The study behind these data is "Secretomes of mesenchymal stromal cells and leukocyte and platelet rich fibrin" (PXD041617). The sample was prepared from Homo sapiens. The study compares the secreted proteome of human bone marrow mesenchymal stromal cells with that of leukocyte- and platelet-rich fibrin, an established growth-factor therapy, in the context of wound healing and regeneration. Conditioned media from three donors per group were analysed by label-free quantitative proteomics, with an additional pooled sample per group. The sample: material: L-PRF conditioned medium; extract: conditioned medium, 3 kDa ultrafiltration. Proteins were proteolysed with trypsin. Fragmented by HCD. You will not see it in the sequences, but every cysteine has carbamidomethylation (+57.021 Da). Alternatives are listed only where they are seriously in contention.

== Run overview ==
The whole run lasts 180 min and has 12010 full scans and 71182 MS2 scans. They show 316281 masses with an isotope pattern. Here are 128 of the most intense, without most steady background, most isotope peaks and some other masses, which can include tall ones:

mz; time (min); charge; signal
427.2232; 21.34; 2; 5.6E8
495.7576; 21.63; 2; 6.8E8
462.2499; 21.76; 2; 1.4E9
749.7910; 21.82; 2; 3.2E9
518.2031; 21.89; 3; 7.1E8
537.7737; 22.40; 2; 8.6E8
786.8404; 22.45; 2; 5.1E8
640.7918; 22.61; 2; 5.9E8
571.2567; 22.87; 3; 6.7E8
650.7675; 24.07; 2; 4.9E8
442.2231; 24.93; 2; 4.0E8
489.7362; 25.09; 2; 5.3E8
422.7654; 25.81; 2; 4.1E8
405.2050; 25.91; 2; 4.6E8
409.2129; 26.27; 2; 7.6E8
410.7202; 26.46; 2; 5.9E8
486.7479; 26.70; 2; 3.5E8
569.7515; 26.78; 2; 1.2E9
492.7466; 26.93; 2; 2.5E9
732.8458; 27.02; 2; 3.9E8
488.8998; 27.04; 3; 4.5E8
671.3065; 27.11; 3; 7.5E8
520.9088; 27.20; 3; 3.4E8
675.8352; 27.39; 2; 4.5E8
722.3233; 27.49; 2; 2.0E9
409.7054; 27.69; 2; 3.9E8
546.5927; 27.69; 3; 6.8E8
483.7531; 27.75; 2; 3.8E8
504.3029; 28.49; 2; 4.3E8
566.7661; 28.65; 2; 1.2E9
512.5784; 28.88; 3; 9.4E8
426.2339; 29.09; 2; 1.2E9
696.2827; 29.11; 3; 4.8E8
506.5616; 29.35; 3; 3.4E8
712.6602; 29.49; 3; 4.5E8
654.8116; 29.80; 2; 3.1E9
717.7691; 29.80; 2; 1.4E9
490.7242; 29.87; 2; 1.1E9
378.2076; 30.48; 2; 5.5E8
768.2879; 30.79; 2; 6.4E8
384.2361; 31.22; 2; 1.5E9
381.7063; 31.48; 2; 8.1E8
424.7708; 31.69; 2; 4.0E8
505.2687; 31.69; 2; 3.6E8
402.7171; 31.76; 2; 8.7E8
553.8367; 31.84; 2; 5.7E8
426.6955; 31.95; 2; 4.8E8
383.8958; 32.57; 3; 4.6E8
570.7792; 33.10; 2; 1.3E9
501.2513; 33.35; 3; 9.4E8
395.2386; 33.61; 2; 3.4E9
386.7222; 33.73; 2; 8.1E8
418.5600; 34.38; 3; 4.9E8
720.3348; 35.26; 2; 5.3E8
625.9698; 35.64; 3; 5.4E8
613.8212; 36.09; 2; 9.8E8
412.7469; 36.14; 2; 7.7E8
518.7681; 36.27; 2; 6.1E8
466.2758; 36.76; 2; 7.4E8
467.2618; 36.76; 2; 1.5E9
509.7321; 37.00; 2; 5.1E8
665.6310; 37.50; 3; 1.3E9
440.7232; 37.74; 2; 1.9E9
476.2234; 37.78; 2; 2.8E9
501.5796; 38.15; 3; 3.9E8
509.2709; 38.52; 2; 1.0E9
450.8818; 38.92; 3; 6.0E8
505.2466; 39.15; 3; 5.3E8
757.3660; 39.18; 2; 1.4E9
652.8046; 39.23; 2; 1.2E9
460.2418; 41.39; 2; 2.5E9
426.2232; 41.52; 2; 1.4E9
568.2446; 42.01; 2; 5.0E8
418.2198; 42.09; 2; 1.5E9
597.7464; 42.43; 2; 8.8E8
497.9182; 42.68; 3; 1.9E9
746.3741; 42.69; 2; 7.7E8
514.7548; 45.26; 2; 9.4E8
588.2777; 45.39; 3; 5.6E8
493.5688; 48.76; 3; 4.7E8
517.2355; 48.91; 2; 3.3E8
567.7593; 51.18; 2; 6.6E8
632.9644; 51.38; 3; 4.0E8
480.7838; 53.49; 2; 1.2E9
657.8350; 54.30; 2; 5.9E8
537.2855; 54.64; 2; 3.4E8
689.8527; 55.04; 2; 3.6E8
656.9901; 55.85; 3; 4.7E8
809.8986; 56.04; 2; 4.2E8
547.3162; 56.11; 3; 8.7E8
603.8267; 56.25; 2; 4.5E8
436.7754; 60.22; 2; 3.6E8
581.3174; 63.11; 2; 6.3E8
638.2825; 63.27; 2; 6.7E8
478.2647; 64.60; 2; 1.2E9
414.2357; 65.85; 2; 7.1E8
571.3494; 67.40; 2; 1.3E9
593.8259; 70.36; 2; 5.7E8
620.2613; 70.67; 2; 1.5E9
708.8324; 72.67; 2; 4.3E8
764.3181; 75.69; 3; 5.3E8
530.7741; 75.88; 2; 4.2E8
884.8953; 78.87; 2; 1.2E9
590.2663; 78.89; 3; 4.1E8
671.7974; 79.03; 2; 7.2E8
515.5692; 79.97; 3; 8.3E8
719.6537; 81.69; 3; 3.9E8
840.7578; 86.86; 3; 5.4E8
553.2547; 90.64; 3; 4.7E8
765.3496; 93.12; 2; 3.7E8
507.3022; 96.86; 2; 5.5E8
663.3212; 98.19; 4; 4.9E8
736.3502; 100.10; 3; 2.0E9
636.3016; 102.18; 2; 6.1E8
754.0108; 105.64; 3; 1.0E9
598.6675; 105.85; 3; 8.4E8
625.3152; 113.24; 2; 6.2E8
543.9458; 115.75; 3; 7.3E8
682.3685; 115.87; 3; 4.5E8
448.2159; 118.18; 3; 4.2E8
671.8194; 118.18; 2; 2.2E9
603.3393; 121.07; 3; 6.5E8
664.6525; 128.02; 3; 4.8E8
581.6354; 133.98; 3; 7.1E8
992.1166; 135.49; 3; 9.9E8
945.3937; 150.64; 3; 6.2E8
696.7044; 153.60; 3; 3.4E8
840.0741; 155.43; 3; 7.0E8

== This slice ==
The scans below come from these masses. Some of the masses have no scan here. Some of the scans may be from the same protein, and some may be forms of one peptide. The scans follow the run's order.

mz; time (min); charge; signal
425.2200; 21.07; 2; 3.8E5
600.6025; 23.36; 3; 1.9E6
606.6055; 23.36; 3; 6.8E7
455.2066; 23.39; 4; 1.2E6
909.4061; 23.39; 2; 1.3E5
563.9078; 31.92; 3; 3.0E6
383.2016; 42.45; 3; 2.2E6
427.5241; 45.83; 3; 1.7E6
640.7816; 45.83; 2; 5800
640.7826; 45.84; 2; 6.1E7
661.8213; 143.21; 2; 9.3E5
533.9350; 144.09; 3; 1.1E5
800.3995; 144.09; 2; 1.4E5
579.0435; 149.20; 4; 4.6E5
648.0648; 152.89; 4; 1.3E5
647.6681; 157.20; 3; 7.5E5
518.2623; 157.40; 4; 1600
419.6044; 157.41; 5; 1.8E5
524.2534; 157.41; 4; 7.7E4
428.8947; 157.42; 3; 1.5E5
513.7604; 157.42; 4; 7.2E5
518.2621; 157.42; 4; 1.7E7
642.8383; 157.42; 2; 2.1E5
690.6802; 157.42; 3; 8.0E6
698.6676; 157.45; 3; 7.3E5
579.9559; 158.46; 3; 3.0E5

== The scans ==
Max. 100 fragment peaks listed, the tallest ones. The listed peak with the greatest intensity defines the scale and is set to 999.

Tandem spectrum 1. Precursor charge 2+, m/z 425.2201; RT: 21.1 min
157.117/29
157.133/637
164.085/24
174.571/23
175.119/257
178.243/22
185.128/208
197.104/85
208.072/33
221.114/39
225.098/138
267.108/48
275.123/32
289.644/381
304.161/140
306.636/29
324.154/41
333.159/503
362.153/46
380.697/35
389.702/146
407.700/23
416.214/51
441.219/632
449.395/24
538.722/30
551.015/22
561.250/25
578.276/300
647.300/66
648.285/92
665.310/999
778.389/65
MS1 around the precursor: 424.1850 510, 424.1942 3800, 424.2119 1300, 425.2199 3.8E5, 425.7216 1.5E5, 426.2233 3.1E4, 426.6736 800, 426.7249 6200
Matched peaks:
665.310 → y5
157.133 → a2
441.219 → y3
333.159 → y5²⁺
289.644 → y4²⁺
578.276 → y4
175.119 → y1
185.128 → b2
389.702 → y6²⁺
304.161 → y2
225.098 → internal SH
648.285 → y5-NH3
197.104 → internal SH-CO
647.300 → y5-H2O
778.389 → y6
416.214 → parent-H2O²⁺
267.108 → internal HE
324.154 → y5-H2O²⁺
380.697 → y6-H2O²⁺
275.123 → internal HH
561.250 → y4-NH3
Peptide call: ALSHHER (near certain, 99%)
From: Serotransferrin (TF, P02787)

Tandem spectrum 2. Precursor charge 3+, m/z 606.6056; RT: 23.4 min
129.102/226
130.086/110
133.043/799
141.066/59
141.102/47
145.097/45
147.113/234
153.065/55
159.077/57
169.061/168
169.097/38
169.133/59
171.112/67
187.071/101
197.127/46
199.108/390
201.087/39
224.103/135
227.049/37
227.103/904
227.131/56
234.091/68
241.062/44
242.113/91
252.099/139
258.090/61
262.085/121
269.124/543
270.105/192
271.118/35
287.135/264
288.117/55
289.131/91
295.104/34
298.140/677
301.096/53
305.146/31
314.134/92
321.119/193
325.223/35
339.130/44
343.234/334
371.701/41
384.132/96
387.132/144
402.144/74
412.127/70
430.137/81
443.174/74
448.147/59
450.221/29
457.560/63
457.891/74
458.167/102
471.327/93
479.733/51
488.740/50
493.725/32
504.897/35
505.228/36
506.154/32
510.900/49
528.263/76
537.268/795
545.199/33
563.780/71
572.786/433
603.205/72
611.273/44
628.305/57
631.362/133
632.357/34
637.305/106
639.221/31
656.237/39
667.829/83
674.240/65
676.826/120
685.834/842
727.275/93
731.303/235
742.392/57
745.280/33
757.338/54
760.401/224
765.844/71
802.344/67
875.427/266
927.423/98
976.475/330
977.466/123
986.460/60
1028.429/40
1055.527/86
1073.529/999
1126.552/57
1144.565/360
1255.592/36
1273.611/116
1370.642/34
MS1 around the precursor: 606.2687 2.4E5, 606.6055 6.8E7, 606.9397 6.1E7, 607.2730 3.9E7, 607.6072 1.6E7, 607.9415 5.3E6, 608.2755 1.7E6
Matched peaks:
1073.529 → y9
227.103 → internal PE
685.834 → y12²⁺
133.043 → imm C(cam)
537.268 → y9²⁺
298.140 → internal PEA
572.786 → y10²⁺
199.108 → internal PT
1144.565 → y10
343.234 → y3
976.475 → y8
875.427 → y7
731.303 → internal PTDECK
147.113 → y1
129.102 → y1-H2O
760.401 → y6
270.105 → b3-H2O
169.061 → b2-H2O
387.132 → internal CPE
631.362 → y5
262.085 → internal TC
676.826 → y12-H2O²⁺
1273.611 → y11
130.086 → y1-NH3
637.305 → y11²⁺
458.167 → internal CPEA
187.071 → b2
727.275 → b7-H2O
471.327 → y4
314.134 → internal PTD
289.131 → internal CK
1055.527 → y9-H2O
430.137 → b4-H2O
528.263 → y9-H2O²⁺
443.174 → internal PTDE
603.205 → internal PTDEC
765.844 → y13²⁺
563.780 → y10-H2O²⁺
234.091 → internal TC-CO
171.112 → internal PT-CO
674.240 → b6
258.090 → internal CP
169.133 → internal PV-CO
448.147 → b4
159.077 → a2
742.392 → y6-H2O
628.305 → y11-H2O²⁺
1126.552 → y10-H2O
288.117 → b3
757.338 → y13-NH3²⁺
479.733 → y8-H2O²⁺
488.740 → y8²⁺
510.900 → y13³⁺
141.102 → internal AP-CO
197.127 → internal PV
371.701 → y6-H2O²⁺
201.087 → internal EA
656.237 → b6-H2O
169.097 → internal AP
1255.592 → y11-H2O
325.223 → y3-H2O
1370.642 → y12
745.280 → b7
545.199 → b5
506.154 → internal TDEC
Peptide call: EGTCPEAPTDECKPVK (near certain, 99%)
From: Serotransferrin (TF, P02787)

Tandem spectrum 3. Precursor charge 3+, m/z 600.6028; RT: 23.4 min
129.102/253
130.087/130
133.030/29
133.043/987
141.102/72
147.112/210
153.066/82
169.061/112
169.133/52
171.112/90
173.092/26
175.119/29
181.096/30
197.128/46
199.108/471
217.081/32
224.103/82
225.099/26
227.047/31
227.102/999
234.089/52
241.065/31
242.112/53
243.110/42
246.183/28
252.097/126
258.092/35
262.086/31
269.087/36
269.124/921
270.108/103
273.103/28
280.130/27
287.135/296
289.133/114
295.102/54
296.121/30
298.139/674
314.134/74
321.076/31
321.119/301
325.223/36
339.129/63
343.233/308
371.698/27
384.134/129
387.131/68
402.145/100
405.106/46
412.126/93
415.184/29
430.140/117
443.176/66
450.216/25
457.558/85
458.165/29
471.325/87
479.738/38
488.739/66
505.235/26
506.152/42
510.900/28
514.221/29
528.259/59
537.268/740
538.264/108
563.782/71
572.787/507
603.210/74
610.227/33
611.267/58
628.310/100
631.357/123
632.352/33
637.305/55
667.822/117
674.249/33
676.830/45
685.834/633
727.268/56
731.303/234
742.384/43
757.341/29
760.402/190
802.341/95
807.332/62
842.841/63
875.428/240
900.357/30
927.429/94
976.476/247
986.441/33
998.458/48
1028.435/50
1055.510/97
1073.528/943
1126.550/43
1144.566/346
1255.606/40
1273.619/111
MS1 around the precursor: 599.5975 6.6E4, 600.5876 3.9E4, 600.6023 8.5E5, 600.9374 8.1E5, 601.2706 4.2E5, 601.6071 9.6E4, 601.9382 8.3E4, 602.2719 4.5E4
Compared with scan 2, this peptide measures about 18.01 Da lighter. Shared peaks include that scan's y9, y9²⁺, y10, y10²⁺, y11, y11²⁺, y12²⁺ and y13³⁺. Moved by the same mass: that scan's b2 to 169.061, b3 to 270.108, b4 to 430.140, b7 to 727.268.
Matched peaks:
227.102 → internal PE
133.043 → imm C(cam)
1073.528 → y9
537.268 → y9²⁺
298.139 → internal PEA
685.834 → y12²⁺
572.787 → y10²⁺
199.108 → internal PT
1144.566 → y10
343.233 → y3
129.102 → y1-H2O
976.476 → y8
875.428 → y7
731.303 → internal PTDECK
147.112 → y1
760.402 → y6
130.087 → y1-NH3
252.097 → b3-H2O
631.357 → y5
430.140 → b4
289.133 → internal CK
169.061 → b2
1273.619 → y11
270.108 → b3
402.145 → a4
1055.510 → y9-H2O
412.126 → b4-H2O
171.112 → internal PT-CO
471.325 → y4
314.134 → internal PTD
603.210 → internal PTDEC
563.782 → y10-H2O²⁺
387.131 → internal CPE
488.739 → y8²⁺
443.176 → internal PTDE
528.259 → y9-H2O²⁺
611.267 → internal PEAPTD
727.268 → b7
637.305 → y11²⁺
242.112 → a3
169.133 → internal PV-CO
234.089 → internal TC-CO
197.128 → internal PV
405.106 → internal DEC
676.830 → y12-H2O²⁺
1126.550 → y10-H2O
742.384 → y6-H2O
506.152 → internal TDEC
1255.606 → y11-H2O
479.738 → y8-H2O²⁺
325.223 → y3-H2O
258.092 → internal CP
217.081 → internal TD
262.086 → internal TC
181.096 → internal PT-H2O
757.341 → y13-NH3²⁺
510.900 → y13³⁺
246.183 → y2
371.698 → y6-H2O²⁺
280.130 → internal PEA-H2O
Peptide call: (pyro)-EGTCPEAPTDECKPVK (likely, 75%)
From: Serotransferrin (TF, P02787), if the peptide is right

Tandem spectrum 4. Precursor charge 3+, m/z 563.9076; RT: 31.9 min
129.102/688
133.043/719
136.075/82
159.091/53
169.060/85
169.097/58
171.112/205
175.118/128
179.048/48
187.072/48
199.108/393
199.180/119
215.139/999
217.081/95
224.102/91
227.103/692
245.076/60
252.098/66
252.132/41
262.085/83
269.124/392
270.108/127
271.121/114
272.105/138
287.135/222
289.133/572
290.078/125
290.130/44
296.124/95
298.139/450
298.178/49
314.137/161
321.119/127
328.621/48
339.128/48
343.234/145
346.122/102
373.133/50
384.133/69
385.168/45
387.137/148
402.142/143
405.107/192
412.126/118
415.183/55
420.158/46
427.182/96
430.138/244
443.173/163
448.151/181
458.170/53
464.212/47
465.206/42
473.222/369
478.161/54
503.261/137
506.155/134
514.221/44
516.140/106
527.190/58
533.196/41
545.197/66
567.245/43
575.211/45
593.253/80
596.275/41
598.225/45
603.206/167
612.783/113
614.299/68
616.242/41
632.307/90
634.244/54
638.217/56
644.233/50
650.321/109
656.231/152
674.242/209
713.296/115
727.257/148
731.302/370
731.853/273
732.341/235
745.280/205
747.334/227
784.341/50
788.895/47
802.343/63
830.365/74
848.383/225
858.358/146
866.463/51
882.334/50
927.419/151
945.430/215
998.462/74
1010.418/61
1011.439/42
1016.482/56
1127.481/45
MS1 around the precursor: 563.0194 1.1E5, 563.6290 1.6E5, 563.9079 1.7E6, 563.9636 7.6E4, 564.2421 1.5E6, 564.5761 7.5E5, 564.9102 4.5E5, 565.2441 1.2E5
Compared with scan 2, this peptide measures about 128.09 Da lighter. Recurring here: that scan's b2, b4, b5, b6 and b7. Shifted by that mass: scan 2's y3 to 215.139 (y2 here), y4 to 343.234 (y3 here), y5 to 503.261 (y4 here), y6 to 632.307 (y5 here), y7 to 747.334 (y6 here).
Matched peaks:
215.139 → y2
133.043 → imm C(cam)
298.139 → internal PEA
731.302 → internal PTDECK
473.222 → y8²⁺
430.138 → b4-H2O
747.334 → y6
848.383 → y7
945.430 → y8
674.242 → b6
745.280 → b7
405.107 → internal DEC
448.151 → b4
603.206 → internal PTDEC
314.137 → internal PTD
656.231 → b6-H2O
927.419 → y8-H2O
343.234 → y3
503.261 → y4
506.155 → internal TDEC
270.108 → b3-H2O
612.783 → y11-H2O²⁺
346.122 → internal TDE
296.124 → internal PTD-H2O
632.307 → y5
169.060 → b2-H2O
830.365 → y7-H2O
998.462 → y9-H2O
614.299 → y5-H2O
545.197 → b5
527.190 → b5-H2O
1016.482 → y9
458.170 → internal CPEA
187.072 → b2
464.212 → y8-H2O²⁺
252.132 → y4²⁺
Peptide call: EGTCPEAPTDECKPV (near certain, 99%)
From: Serotransferrin (TF, P02787)

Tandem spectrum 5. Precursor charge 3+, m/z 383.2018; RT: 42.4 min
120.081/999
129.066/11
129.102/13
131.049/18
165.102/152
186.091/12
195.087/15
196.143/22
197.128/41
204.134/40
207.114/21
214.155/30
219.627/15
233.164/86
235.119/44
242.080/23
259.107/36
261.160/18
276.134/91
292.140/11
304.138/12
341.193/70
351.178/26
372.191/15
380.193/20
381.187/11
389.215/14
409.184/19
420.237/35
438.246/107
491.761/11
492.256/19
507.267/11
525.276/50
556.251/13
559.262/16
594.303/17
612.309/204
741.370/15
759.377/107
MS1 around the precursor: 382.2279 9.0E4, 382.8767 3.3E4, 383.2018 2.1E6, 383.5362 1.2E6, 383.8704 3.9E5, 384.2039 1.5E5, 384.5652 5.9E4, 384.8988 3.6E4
Matched peaks:
120.081 → imm F
612.309 → y6
438.246 → y4
759.377 → y7
276.134 → b2
233.164 → internal LF-CO
341.193 → y3
525.276 → y5
235.119 → internal PH
204.134 → y2
259.107 → b2-NH3
420.237 → y4-H2O
380.193 → y7²⁺
409.184 → internal SSPH
261.160 → internal LF
594.303 → y6-H2O
219.627 → y4²⁺
372.191 → b3-NH3
741.370 → y7-H2O
195.087 → internal HG
389.215 → b3
129.102 → y1-H2O
292.140 → internal PHG
491.761 → y9-H2O²⁺
507.267 → y5-H2O
Peptide call: FQLFSSPHGK (near certain, 99%)
From: Serotransferrin (TF, P02787)

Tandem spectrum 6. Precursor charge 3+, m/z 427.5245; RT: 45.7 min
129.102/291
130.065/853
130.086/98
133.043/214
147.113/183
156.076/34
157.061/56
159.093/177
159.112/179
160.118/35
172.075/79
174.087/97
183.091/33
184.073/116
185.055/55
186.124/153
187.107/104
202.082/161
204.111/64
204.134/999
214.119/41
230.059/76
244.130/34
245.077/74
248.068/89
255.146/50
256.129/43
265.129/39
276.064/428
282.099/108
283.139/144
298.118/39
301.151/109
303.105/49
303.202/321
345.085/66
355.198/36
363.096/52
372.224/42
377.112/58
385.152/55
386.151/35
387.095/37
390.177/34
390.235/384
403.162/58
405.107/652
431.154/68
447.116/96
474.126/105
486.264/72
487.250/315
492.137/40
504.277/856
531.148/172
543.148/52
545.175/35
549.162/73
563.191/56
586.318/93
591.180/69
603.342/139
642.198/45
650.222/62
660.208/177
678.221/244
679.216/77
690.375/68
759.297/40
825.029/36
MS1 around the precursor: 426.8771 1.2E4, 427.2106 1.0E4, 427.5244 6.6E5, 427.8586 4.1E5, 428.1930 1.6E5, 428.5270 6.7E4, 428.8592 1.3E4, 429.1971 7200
Matched peaks:
204.134 → y2
504.277 → y5
405.107 → b3
276.064 → b2
390.235 → y4
303.202 → y3
487.250 → y5-NH3
129.102 → y1-H2O
678.221 → b5
133.043 → a1
147.113 → y1
159.093 → imm W
660.208 → b5-H2O
202.082 → internal NS
186.124 → y2-H2O
283.139 → internal SVN-H2O
603.342 → y6
184.073 → internal NS-H2O
301.151 → internal SVN
187.107 → y2-NH3
130.086 → y1-NH3
174.087 → internal NS-CO
586.318 → y6-NH3
248.068 → a2
245.077 → internal DE
486.264 → y5-H2O
690.375 → y7
431.154 → internal DEW
650.222 → a5
377.112 → a3
403.162 → internal EWS
385.152 → internal EWS-H2O
372.224 → y4-H2O
214.119 → internal VN
387.095 → b3-H2O
244.130 → y5-NH3²⁺
Peptide call: CDEWSVNSVGK (near certain, 99%)
From: Serotransferrin (TF, P02787)

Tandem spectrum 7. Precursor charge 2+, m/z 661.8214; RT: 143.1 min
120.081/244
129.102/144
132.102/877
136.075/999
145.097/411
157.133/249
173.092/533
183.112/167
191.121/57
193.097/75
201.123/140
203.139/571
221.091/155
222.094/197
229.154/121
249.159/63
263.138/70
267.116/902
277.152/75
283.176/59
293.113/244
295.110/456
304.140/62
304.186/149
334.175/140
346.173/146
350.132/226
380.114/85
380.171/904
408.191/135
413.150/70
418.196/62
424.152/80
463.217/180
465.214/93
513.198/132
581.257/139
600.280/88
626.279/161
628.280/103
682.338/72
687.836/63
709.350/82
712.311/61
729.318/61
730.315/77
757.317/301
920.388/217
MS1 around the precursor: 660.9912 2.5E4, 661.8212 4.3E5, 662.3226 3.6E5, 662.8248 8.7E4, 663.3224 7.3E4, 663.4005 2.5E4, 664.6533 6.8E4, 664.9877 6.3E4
Matched peaks:
136.075 → imm Y
267.116 → a2
132.102 → y1
203.139 → y2
173.092 → internal TA
295.110 → b2
145.097 → internal TA-CO
757.317 → b6
293.113 → internal YE
350.132 → internal GYE
920.388 → b7
463.217 → internal LGYE
183.112 → internal VT-H2O
221.091 → internal GY
304.186 → y3
201.123 → internal VT
334.175 → internal YLG
408.191 → b3
513.198 → internal GYEY
628.280 → b5
465.214 → b4
600.280 → a5
193.097 → internal GY-CO
277.152 → internal YL
263.138 → internal YV
249.159 → internal YL-CO
Peptide call: MYLGYEYVTAI (near certain, 99%)
From: Serotransferrin (TF, P02787)

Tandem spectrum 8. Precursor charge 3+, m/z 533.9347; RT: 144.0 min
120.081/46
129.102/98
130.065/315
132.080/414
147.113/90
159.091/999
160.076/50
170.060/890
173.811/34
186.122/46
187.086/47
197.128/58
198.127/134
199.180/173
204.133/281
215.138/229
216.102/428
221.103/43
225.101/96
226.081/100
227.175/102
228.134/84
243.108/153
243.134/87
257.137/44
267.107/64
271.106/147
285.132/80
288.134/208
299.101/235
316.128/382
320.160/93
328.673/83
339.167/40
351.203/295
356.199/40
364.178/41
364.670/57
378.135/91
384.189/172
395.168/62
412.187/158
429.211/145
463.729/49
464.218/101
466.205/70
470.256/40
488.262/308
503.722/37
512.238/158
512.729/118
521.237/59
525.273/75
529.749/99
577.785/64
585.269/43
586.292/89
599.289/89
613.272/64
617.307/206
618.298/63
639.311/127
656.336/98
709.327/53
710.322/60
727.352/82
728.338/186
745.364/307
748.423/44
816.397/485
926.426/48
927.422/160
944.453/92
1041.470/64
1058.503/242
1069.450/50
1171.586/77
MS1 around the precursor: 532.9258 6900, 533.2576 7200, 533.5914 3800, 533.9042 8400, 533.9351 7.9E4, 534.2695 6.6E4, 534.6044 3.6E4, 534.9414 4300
Matched peaks:
159.091 → imm W
816.397 → y7
316.128 → b2
488.262 → y4
745.364 → y6
351.203 → y3
204.133 → y2
1058.503 → y9
215.138 → internal EL-CO
288.134 → a2
617.307 → y5
728.338 → y6-NH3
199.180 → internal LL-CO
927.422 → y8-NH3
243.108 → internal NQ
429.211 → b3
639.311 → b5-NH3
227.175 → internal LL
464.218 → y8-NH3²⁺
529.749 → y9²⁺
129.102 → y1-H2O
656.336 → b5
944.453 → y8
147.113 → y1
586.292 → y10²⁺
599.289 → y5-H2O
243.134 → internal EL
228.134 → internal LN
727.352 → b12²⁺
285.132 → internal HF
1171.586 → y10
466.205 → internal AQEH
577.785 → y10-NH3²⁺
1041.470 → y9-NH3
267.107 → internal EH
395.168 → internal QEH
521.237 → y9-NH3²⁺
364.670 → y6-NH3²⁺
463.729 → y8-H2O²⁺
186.122 → y2-H2O
120.081 → imm F
257.137 → internal HF-CO
364.178 → y6-H2O²⁺
470.256 → internal ELLN
Peptide call: WELLNQAQEHFGK (near certain, 99%)
From: Serotransferrin (TF, P02787)

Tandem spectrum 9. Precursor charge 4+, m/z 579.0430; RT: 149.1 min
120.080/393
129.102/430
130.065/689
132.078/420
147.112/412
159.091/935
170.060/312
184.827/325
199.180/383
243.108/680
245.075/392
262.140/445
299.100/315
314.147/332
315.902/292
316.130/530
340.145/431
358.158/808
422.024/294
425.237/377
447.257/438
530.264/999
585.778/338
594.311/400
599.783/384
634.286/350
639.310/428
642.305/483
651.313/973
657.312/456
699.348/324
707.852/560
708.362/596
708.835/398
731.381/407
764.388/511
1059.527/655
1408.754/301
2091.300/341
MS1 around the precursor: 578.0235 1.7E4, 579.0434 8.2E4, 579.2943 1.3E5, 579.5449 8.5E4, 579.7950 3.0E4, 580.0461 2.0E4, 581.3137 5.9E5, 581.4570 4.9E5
Matched peaks:
530.264 → y9²⁺
651.313 → y11²⁺
159.091 → imm W
358.158 → b3
243.108 → internal NQ
1059.527 → y9
707.852 → y12²⁺
316.130 → internal WE
764.388 → y13²⁺
642.305 → y11-H2O²⁺
657.312 → b5
262.140 → y2
447.257 → y4
340.145 → b3-H2O
129.102 → y1-H2O
639.310 → b5-H2O
147.112 → y1
731.381 → y6
120.080 → imm F
245.075 → b2
585.778 → y10-NH3²⁺
314.147 → internal NQA
699.348 → y12-NH3²⁺
Peptide call: EDLIWELLNQAQEHFGKDK (near certain, 99%)
From: Serotransferrin (TF, P02787)

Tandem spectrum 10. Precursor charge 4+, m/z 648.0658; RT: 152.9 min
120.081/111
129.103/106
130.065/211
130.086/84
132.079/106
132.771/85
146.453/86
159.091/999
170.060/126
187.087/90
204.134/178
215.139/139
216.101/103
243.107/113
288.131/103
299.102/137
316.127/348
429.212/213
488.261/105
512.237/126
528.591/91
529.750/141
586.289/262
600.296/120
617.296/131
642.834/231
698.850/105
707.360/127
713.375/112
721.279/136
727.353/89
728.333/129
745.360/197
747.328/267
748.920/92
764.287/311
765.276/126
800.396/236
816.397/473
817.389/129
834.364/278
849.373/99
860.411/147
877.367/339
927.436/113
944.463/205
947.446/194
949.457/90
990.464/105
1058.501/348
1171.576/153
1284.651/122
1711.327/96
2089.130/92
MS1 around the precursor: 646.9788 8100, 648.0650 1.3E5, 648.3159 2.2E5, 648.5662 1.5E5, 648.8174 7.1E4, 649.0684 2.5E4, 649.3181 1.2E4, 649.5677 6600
Against scan 8, this peptide measures about 989.45 Da heavier. Recurring here: scan 8's y5, y6, y7, y8, y9, y9²⁺, y10 and y10²⁺.
Matched peaks:
159.091 → imm W
816.397 → y7
1058.501 → y9
316.127 → b6-H2O²⁺
877.367 → b8
764.287 → b7
586.289 → y10²⁺
800.396 → y13²⁺
642.834 → y11²⁺
429.212 → internal IWE
944.463 → y8
745.360 → y6
204.134 → y2
1171.576 → y10
529.750 → y9²⁺
617.296 → y5
728.333 → y6-NH3
707.360 → y12²⁺
1284.651 → y11
243.107 → internal NQ
927.436 → y8-NH3
120.081 → imm F
129.103 → y1-H2O
990.464 → b9
698.850 → y12-NH3²⁺
488.261 → y4
849.373 → a8
727.353 → y6-H2O
130.086 → y1-NH3
Peptide call: (carb)-SM(ox)GGKEDLIWELLNQAQEHFGK (likely, 80%)
From: Serotransferrin (TF, P02787), if the peptide is right

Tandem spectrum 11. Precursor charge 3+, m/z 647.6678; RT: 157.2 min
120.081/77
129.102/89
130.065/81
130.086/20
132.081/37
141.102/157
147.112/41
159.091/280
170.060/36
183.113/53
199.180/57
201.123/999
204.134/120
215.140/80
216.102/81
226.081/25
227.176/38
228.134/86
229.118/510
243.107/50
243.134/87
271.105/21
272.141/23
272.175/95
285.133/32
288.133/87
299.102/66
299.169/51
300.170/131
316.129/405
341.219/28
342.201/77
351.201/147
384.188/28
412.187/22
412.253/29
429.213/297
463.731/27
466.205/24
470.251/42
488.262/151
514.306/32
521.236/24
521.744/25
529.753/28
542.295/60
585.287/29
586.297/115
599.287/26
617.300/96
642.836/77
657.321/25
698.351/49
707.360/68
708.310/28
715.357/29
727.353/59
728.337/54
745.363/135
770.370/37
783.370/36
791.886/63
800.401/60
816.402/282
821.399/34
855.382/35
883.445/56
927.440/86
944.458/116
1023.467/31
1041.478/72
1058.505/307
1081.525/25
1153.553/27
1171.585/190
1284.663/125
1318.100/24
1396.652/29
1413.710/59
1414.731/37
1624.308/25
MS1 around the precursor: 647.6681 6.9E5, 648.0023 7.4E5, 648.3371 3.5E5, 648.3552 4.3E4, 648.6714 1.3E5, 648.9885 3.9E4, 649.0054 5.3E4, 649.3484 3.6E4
Against scan 8, this peptide measures about 341.20 Da heavier. The peaks in common include scan 8's y5, y6, y7, y8, y9, y9²⁺, y10 and y10²⁺. Shifted by that mass: scan 8's b2 to 657.321 (b5 here).
Matched peaks:
201.123 → a2
229.118 → b2
316.129 → internal WE
1058.505 → y9
429.213 → internal IWE
816.402 → y7
159.091 → imm W
1171.585 → y10
488.262 → y4
351.201 → y3
745.363 → y6
300.170 → internal IW
1284.663 → y11
204.134 → y2
944.458 → y8
586.297 → y10²⁺
617.300 → y5
272.175 → internal IW-CO
129.102 → y1-H2O
243.134 → internal EL
288.133 → internal WE-CO
228.134 → internal LN
927.440 → y8-NH3
215.140 → internal EL-CO
642.836 → y11²⁺
342.201 → b3
120.081 → imm F
1041.478 → y9-NH3
707.360 → y12²⁺
791.886 → y13-NH3²⁺
800.401 → y13²⁺
542.295 → internal LIWE
727.353 → y6-H2O
1413.710 → y12
199.180 → internal LI-CO
728.337 → y6-NH3
243.107 → internal NQ
698.351 → y12-H2O²⁺
470.251 → y4-H2O
147.112 → y1
227.176 → internal LI
285.133 → internal HF
341.219 → internal LLN
529.753 → y9²⁺
463.731 → y8-H2O²⁺
599.287 → y5-H2O
657.321 → b5
521.236 → y9-NH3²⁺
466.205 → internal AQEH
130.086 → y1-NH3
Peptide call: DLIWELLNQAQEHFGK (near certain, 99%)
From: Serotransferrin (TF, P02787)

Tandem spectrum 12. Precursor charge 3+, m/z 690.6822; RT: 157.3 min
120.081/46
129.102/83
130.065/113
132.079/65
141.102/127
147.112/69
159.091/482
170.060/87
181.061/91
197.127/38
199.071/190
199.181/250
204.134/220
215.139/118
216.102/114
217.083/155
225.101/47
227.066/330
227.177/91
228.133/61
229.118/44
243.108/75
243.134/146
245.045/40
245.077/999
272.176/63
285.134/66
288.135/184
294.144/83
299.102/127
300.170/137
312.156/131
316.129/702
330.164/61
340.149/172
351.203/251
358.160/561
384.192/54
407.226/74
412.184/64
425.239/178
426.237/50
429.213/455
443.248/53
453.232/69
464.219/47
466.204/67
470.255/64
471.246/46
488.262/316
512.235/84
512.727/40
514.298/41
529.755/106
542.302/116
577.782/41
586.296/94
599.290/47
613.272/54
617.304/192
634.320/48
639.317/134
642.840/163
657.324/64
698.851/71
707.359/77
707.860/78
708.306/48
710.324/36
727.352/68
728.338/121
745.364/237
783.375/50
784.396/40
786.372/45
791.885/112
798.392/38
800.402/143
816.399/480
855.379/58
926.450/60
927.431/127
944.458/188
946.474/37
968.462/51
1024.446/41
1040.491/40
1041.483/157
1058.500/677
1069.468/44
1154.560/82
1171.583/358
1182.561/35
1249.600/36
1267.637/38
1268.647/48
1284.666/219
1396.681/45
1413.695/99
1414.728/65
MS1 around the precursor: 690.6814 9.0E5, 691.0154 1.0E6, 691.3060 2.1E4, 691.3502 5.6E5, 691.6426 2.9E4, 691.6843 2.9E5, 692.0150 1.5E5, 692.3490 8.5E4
Against scan 11, the neutral mass is about 129.04 Da heavier. The peaks in common include scan 11's y9, y9²⁺, y10, y10²⁺, y11, y11²⁺, y12²⁺ and y13²⁺. Moved by the same mass: that scan's b2 to 358.160 (b3 here), b3 to 471.246 (b4 here), b5 to 786.372 (b6 here).
Matched peaks:
245.077 → b2
316.129 → internal WE
1058.500 → y9
358.160 → b3
159.091 → imm W
816.399 → y7
429.213 → internal IWE
1171.583 → y10
227.066 → b2-H2O
488.262 → y4
351.203 → y3
199.181 → internal LI-CO
745.364 → y6
204.134 → y2
1284.666 → y11
617.304 → y5
944.458 → y8
288.135 → internal WE-CO
340.149 → b3-H2O
642.840 → y11²⁺
1041.483 → y9-NH3
217.083 → a2
243.134 → internal EL
800.402 → y13²⁺
300.170 → internal IW
639.317 → b5-H2O
927.431 → y8-NH3
728.338 → y6-NH3
215.139 → internal EL-CO
791.885 → y13-NH3²⁺
529.755 → y9²⁺
586.296 → y10²⁺
227.177 → internal LI
129.102 → y1-H2O
1154.560 → y10-NH3
707.860 → y12²⁺ isotope
707.359 → y12²⁺
243.108 → internal NQ
698.851 → y12-NH3²⁺
147.112 → y1
453.232 → b4-H2O
727.352 → y6-H2O
466.204 → internal AQEH
285.134 → internal HF
657.324 → b5
272.176 → internal IW-CO
330.164 → a3
228.133 → internal LN
926.450 → y8-H2O
443.248 → a4
1268.647 → y11-NH3 isotope
634.320 → y11-NH3²⁺
599.290 → y5-H2O
464.219 → y8-NH3²⁺
471.246 → b4
120.081 → imm F
1396.681 → y12-NH3
786.372 → b6
229.118 → internal DL
577.782 → y10-NH3²⁺
1040.491 → y9-H2O
798.392 → y7-H2O
1267.637 → y11-NH3
Peptide call: EDLIWELLNQAQEHFGK (near certain, 99%)
From: Serotransferrin (TF, P02787)

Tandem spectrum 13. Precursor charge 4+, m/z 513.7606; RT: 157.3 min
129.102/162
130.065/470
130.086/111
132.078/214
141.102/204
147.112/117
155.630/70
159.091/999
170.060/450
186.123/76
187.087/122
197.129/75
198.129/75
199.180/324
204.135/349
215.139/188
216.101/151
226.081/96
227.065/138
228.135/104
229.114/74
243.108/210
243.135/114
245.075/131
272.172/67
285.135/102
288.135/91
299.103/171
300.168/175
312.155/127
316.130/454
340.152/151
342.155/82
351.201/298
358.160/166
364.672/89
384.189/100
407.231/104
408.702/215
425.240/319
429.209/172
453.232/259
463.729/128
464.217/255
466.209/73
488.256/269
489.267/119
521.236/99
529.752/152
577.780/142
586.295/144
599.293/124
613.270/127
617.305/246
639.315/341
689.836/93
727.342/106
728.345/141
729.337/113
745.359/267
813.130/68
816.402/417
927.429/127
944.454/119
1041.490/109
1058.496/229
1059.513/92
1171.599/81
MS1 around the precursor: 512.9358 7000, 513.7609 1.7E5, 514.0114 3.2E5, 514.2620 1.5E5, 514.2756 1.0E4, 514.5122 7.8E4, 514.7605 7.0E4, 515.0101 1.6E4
Matched peaks: nothing assigned
Peptide call: no peptide assigned

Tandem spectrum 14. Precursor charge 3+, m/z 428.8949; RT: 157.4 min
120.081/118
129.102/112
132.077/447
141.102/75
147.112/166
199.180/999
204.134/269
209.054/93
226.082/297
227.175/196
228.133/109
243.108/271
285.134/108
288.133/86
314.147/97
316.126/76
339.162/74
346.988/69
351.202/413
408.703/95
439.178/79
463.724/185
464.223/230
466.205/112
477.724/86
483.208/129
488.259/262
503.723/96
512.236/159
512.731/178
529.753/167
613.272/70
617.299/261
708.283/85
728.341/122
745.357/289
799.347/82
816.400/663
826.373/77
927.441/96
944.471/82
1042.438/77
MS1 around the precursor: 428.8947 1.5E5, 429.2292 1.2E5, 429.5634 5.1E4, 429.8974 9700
Against scan 8, the neutral mass is about 315.12 Da lighter. The peaks in common include scan 8's y1, y2, y3, y4, y5, y6, y7 and y9²⁺.
Matched peaks:
199.180 → a2
816.400 → y7
351.202 → y3
745.357 → y6
243.108 → internal NQ
204.134 → y2
488.259 → y4
617.299 → y5
464.223 → y8-NH3²⁺
227.175 → b2
463.724 → y8-H2O²⁺
529.753 → y9²⁺
147.112 → y1
728.341 → y6-NH3
120.081 → imm F
466.205 → internal AQEH
129.102 → y1-H2O
228.133 → internal LN
285.134 → internal HF
314.147 → internal NQA
408.703 → y7²⁺
Peptide call: LLNQAQEHFGK (near certain, 99%)
From: Serotransferrin (TF, P02787)

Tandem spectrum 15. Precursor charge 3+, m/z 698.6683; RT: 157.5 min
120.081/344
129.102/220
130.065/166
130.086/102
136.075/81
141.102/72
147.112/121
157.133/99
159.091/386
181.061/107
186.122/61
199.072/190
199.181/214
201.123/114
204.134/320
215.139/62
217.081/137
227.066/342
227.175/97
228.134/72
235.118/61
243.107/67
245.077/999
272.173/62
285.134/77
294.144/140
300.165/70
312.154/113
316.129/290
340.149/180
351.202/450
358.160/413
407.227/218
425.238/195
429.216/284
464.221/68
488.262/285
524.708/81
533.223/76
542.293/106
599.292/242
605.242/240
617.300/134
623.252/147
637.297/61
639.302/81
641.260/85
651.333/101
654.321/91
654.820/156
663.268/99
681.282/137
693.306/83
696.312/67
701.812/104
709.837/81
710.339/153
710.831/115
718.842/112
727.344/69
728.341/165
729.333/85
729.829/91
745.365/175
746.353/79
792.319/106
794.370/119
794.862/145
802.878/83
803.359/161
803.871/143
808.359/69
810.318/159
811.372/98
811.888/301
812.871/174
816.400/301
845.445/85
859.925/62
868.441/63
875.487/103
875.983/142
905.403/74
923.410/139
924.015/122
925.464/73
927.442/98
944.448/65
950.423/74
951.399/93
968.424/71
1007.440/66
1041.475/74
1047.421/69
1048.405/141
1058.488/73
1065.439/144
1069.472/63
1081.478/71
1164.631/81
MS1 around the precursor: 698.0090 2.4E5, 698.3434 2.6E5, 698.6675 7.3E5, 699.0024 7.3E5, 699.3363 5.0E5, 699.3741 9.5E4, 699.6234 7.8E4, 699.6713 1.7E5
Relative to scan 12, this peptide measures about 23.96 Da heavier. The peaks in common include scan 12's y2, y3, y4, y5, y6, y7, y8 and y9. Shifted by that mass: scan 12's b6 to 810.318.
Matched peaks:
245.077 → b2
351.202 → y3
358.160 → b3
159.091 → imm W
120.081 → imm F
227.066 → b2-H2O
204.134 → y2
816.400 → y7
488.262 → y4
599.292 → y5-H2O
129.102 → y1-H2O
199.181 → internal LI-CO
340.149 → b3-H2O
745.365 → y6
728.341 → y6-NH3
810.318 → b6
710.339 → y12-H2O²⁺
803.871 → y13-NH3²⁺
923.410 → b7
217.081 → a2
617.300 → y5
147.112 → y1
710.831 → y12-NH3²⁺
792.319 → b6-H2O
130.086 → y1-NH3
927.442 → y8-NH3
227.175 → internal LI
285.134 → internal HF
905.403 → b7-H2O
1041.475 → y9-NH3
1058.488 → y9
925.464 → y15²⁺
228.134 → internal LN
727.344 → y6-H2O
464.221 → y8-NH3²⁺
243.107 → internal NQ
944.448 → y8
859.925 → y14-H2O²⁺
186.122 → y2-H2O
Peptide call: EDLIWELLNQAQEHFGK and an aluminium ion in place of three protons (+23.958 Da), position not fixed by the fragments (very likely, 90%)
From: Serotransferrin (TF, P02787)

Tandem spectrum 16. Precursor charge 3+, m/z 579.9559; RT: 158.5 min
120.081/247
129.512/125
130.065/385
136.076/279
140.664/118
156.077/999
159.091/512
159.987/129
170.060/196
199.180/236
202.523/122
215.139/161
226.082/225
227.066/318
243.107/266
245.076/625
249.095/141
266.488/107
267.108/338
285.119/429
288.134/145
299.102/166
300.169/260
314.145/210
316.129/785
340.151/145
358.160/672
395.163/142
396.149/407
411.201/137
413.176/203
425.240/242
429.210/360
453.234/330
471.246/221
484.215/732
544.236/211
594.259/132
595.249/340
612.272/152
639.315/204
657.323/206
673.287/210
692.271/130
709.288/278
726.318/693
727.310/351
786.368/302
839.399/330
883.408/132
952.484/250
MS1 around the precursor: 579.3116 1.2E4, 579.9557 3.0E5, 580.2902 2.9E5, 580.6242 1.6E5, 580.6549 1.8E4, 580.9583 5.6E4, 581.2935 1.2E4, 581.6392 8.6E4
Relative to scan 12, this peptide measures about 332.18 Da lighter. The peaks in common include scan 12's b2, b3, b4, b5 and b6. Moved by the same mass: that scan's y5 to 285.119 (y2 here), y6 to 413.176 (y3 here), y7 to 484.215 (y4 here), y8 to 612.272 (y5 here), y9 to 726.318 (y6 here).
Matched peaks:
156.077 → y1
316.129 → internal WE
484.215 → y4
726.318 → y6
358.160 → b3
245.076 → b2
159.091 → imm W
285.119 → y2
396.149 → y3-NH3
429.210 → internal IWE
595.249 → y5-NH3
267.108 → y2-H2O
839.399 → y7
453.234 → b4-H2O
227.066 → b2-H2O
786.368 → b6
709.288 → y6-NH3
243.107 → internal NQ
300.169 → internal IW
952.484 → y8
471.246 → b4
314.145 → internal NQA
657.323 → b5
639.315 → b5-H2O
413.176 → y3
612.272 → y5
288.134 → internal WE-CO
340.151 → b3-H2O
395.163 → y3-H2O
411.201 → y7-H2O²⁺
594.259 → y5-H2O
Peptide call: EDLIWELLNQAQEH (near certain, 99%)
From: Serotransferrin (TF, P02787)

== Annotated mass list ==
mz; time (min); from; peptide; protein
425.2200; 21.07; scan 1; ALSHHER; TF
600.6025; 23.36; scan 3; (pyro)-EGTCPEAPTDECKPVK (uncertain); TF, if the peptide is right
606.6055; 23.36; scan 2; EGTCPEAPTDECKPVK; TF
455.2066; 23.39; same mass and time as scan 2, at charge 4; EGTCPEAPTDECKPVK; TF
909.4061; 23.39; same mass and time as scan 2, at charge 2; EGTCPEAPTDECKPVK; TF
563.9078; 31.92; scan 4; EGTCPEAPTDECKPV; TF
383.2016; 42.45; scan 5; FQLFSSPHGK; TF
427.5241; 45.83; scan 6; CDEWSVNSVGK; TF
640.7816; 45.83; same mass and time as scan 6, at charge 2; CDEWSVNSVGK; TF
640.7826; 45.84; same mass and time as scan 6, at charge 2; CDEWSVNSVGK; TF
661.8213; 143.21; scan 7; MYLGYEYVTAI; TF
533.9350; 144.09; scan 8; WELLNQAQEHFGK; TF
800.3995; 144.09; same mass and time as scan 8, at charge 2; WELLNQAQEHFGK; TF
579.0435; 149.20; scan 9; EDLIWELLNQAQEHFGKDK; TF
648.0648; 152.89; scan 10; (carb)-SM(ox)GGKEDLIWELLNQAQEHFGK (uncertain); TF, if the peptide is right
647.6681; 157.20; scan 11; DLIWELLNQAQEHFGK; TF
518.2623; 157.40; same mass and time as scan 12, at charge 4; EDLIWELLNQAQEHFGK; TF
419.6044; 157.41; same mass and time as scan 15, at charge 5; EDLIWELLNQAQEHFGK + an aluminium ion in place of three protons (+23.958 Da) (site open); TF
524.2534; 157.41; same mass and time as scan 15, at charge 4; EDLIWELLNQAQEHFGK and an aluminium ion in place of three protons (+23.958 Da), position not fixed by the fragments; TF
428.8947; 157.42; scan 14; LLNQAQEHFGK; TF
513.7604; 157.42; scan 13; not assigned; -
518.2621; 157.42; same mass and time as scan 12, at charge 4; EDLIWELLNQAQEHFGK; TF
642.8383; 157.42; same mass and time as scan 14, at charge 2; LLNQAQEHFGK; TF
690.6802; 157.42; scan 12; EDLIWELLNQAQEHFGK; TF
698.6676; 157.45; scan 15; EDLIWELLNQAQEHFGK, carrying an aluminium ion in place of three protons (+23.958 Da) at an undetermined site; TF
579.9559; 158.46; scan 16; EDLIWELLNQAQEH; TF

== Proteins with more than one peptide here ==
- Scans 1, 2, 4, 5, 6, 7, 8, 9, 11, 12, 14, 15 and 16: 12 peptides of Serotransferrin (TF, P02787). These scans cover residues 279-297, 301-310, 332-342, 347-362, 365-371 and 374-384 of its 698 residues. Scans 3 and 10 may belong here too.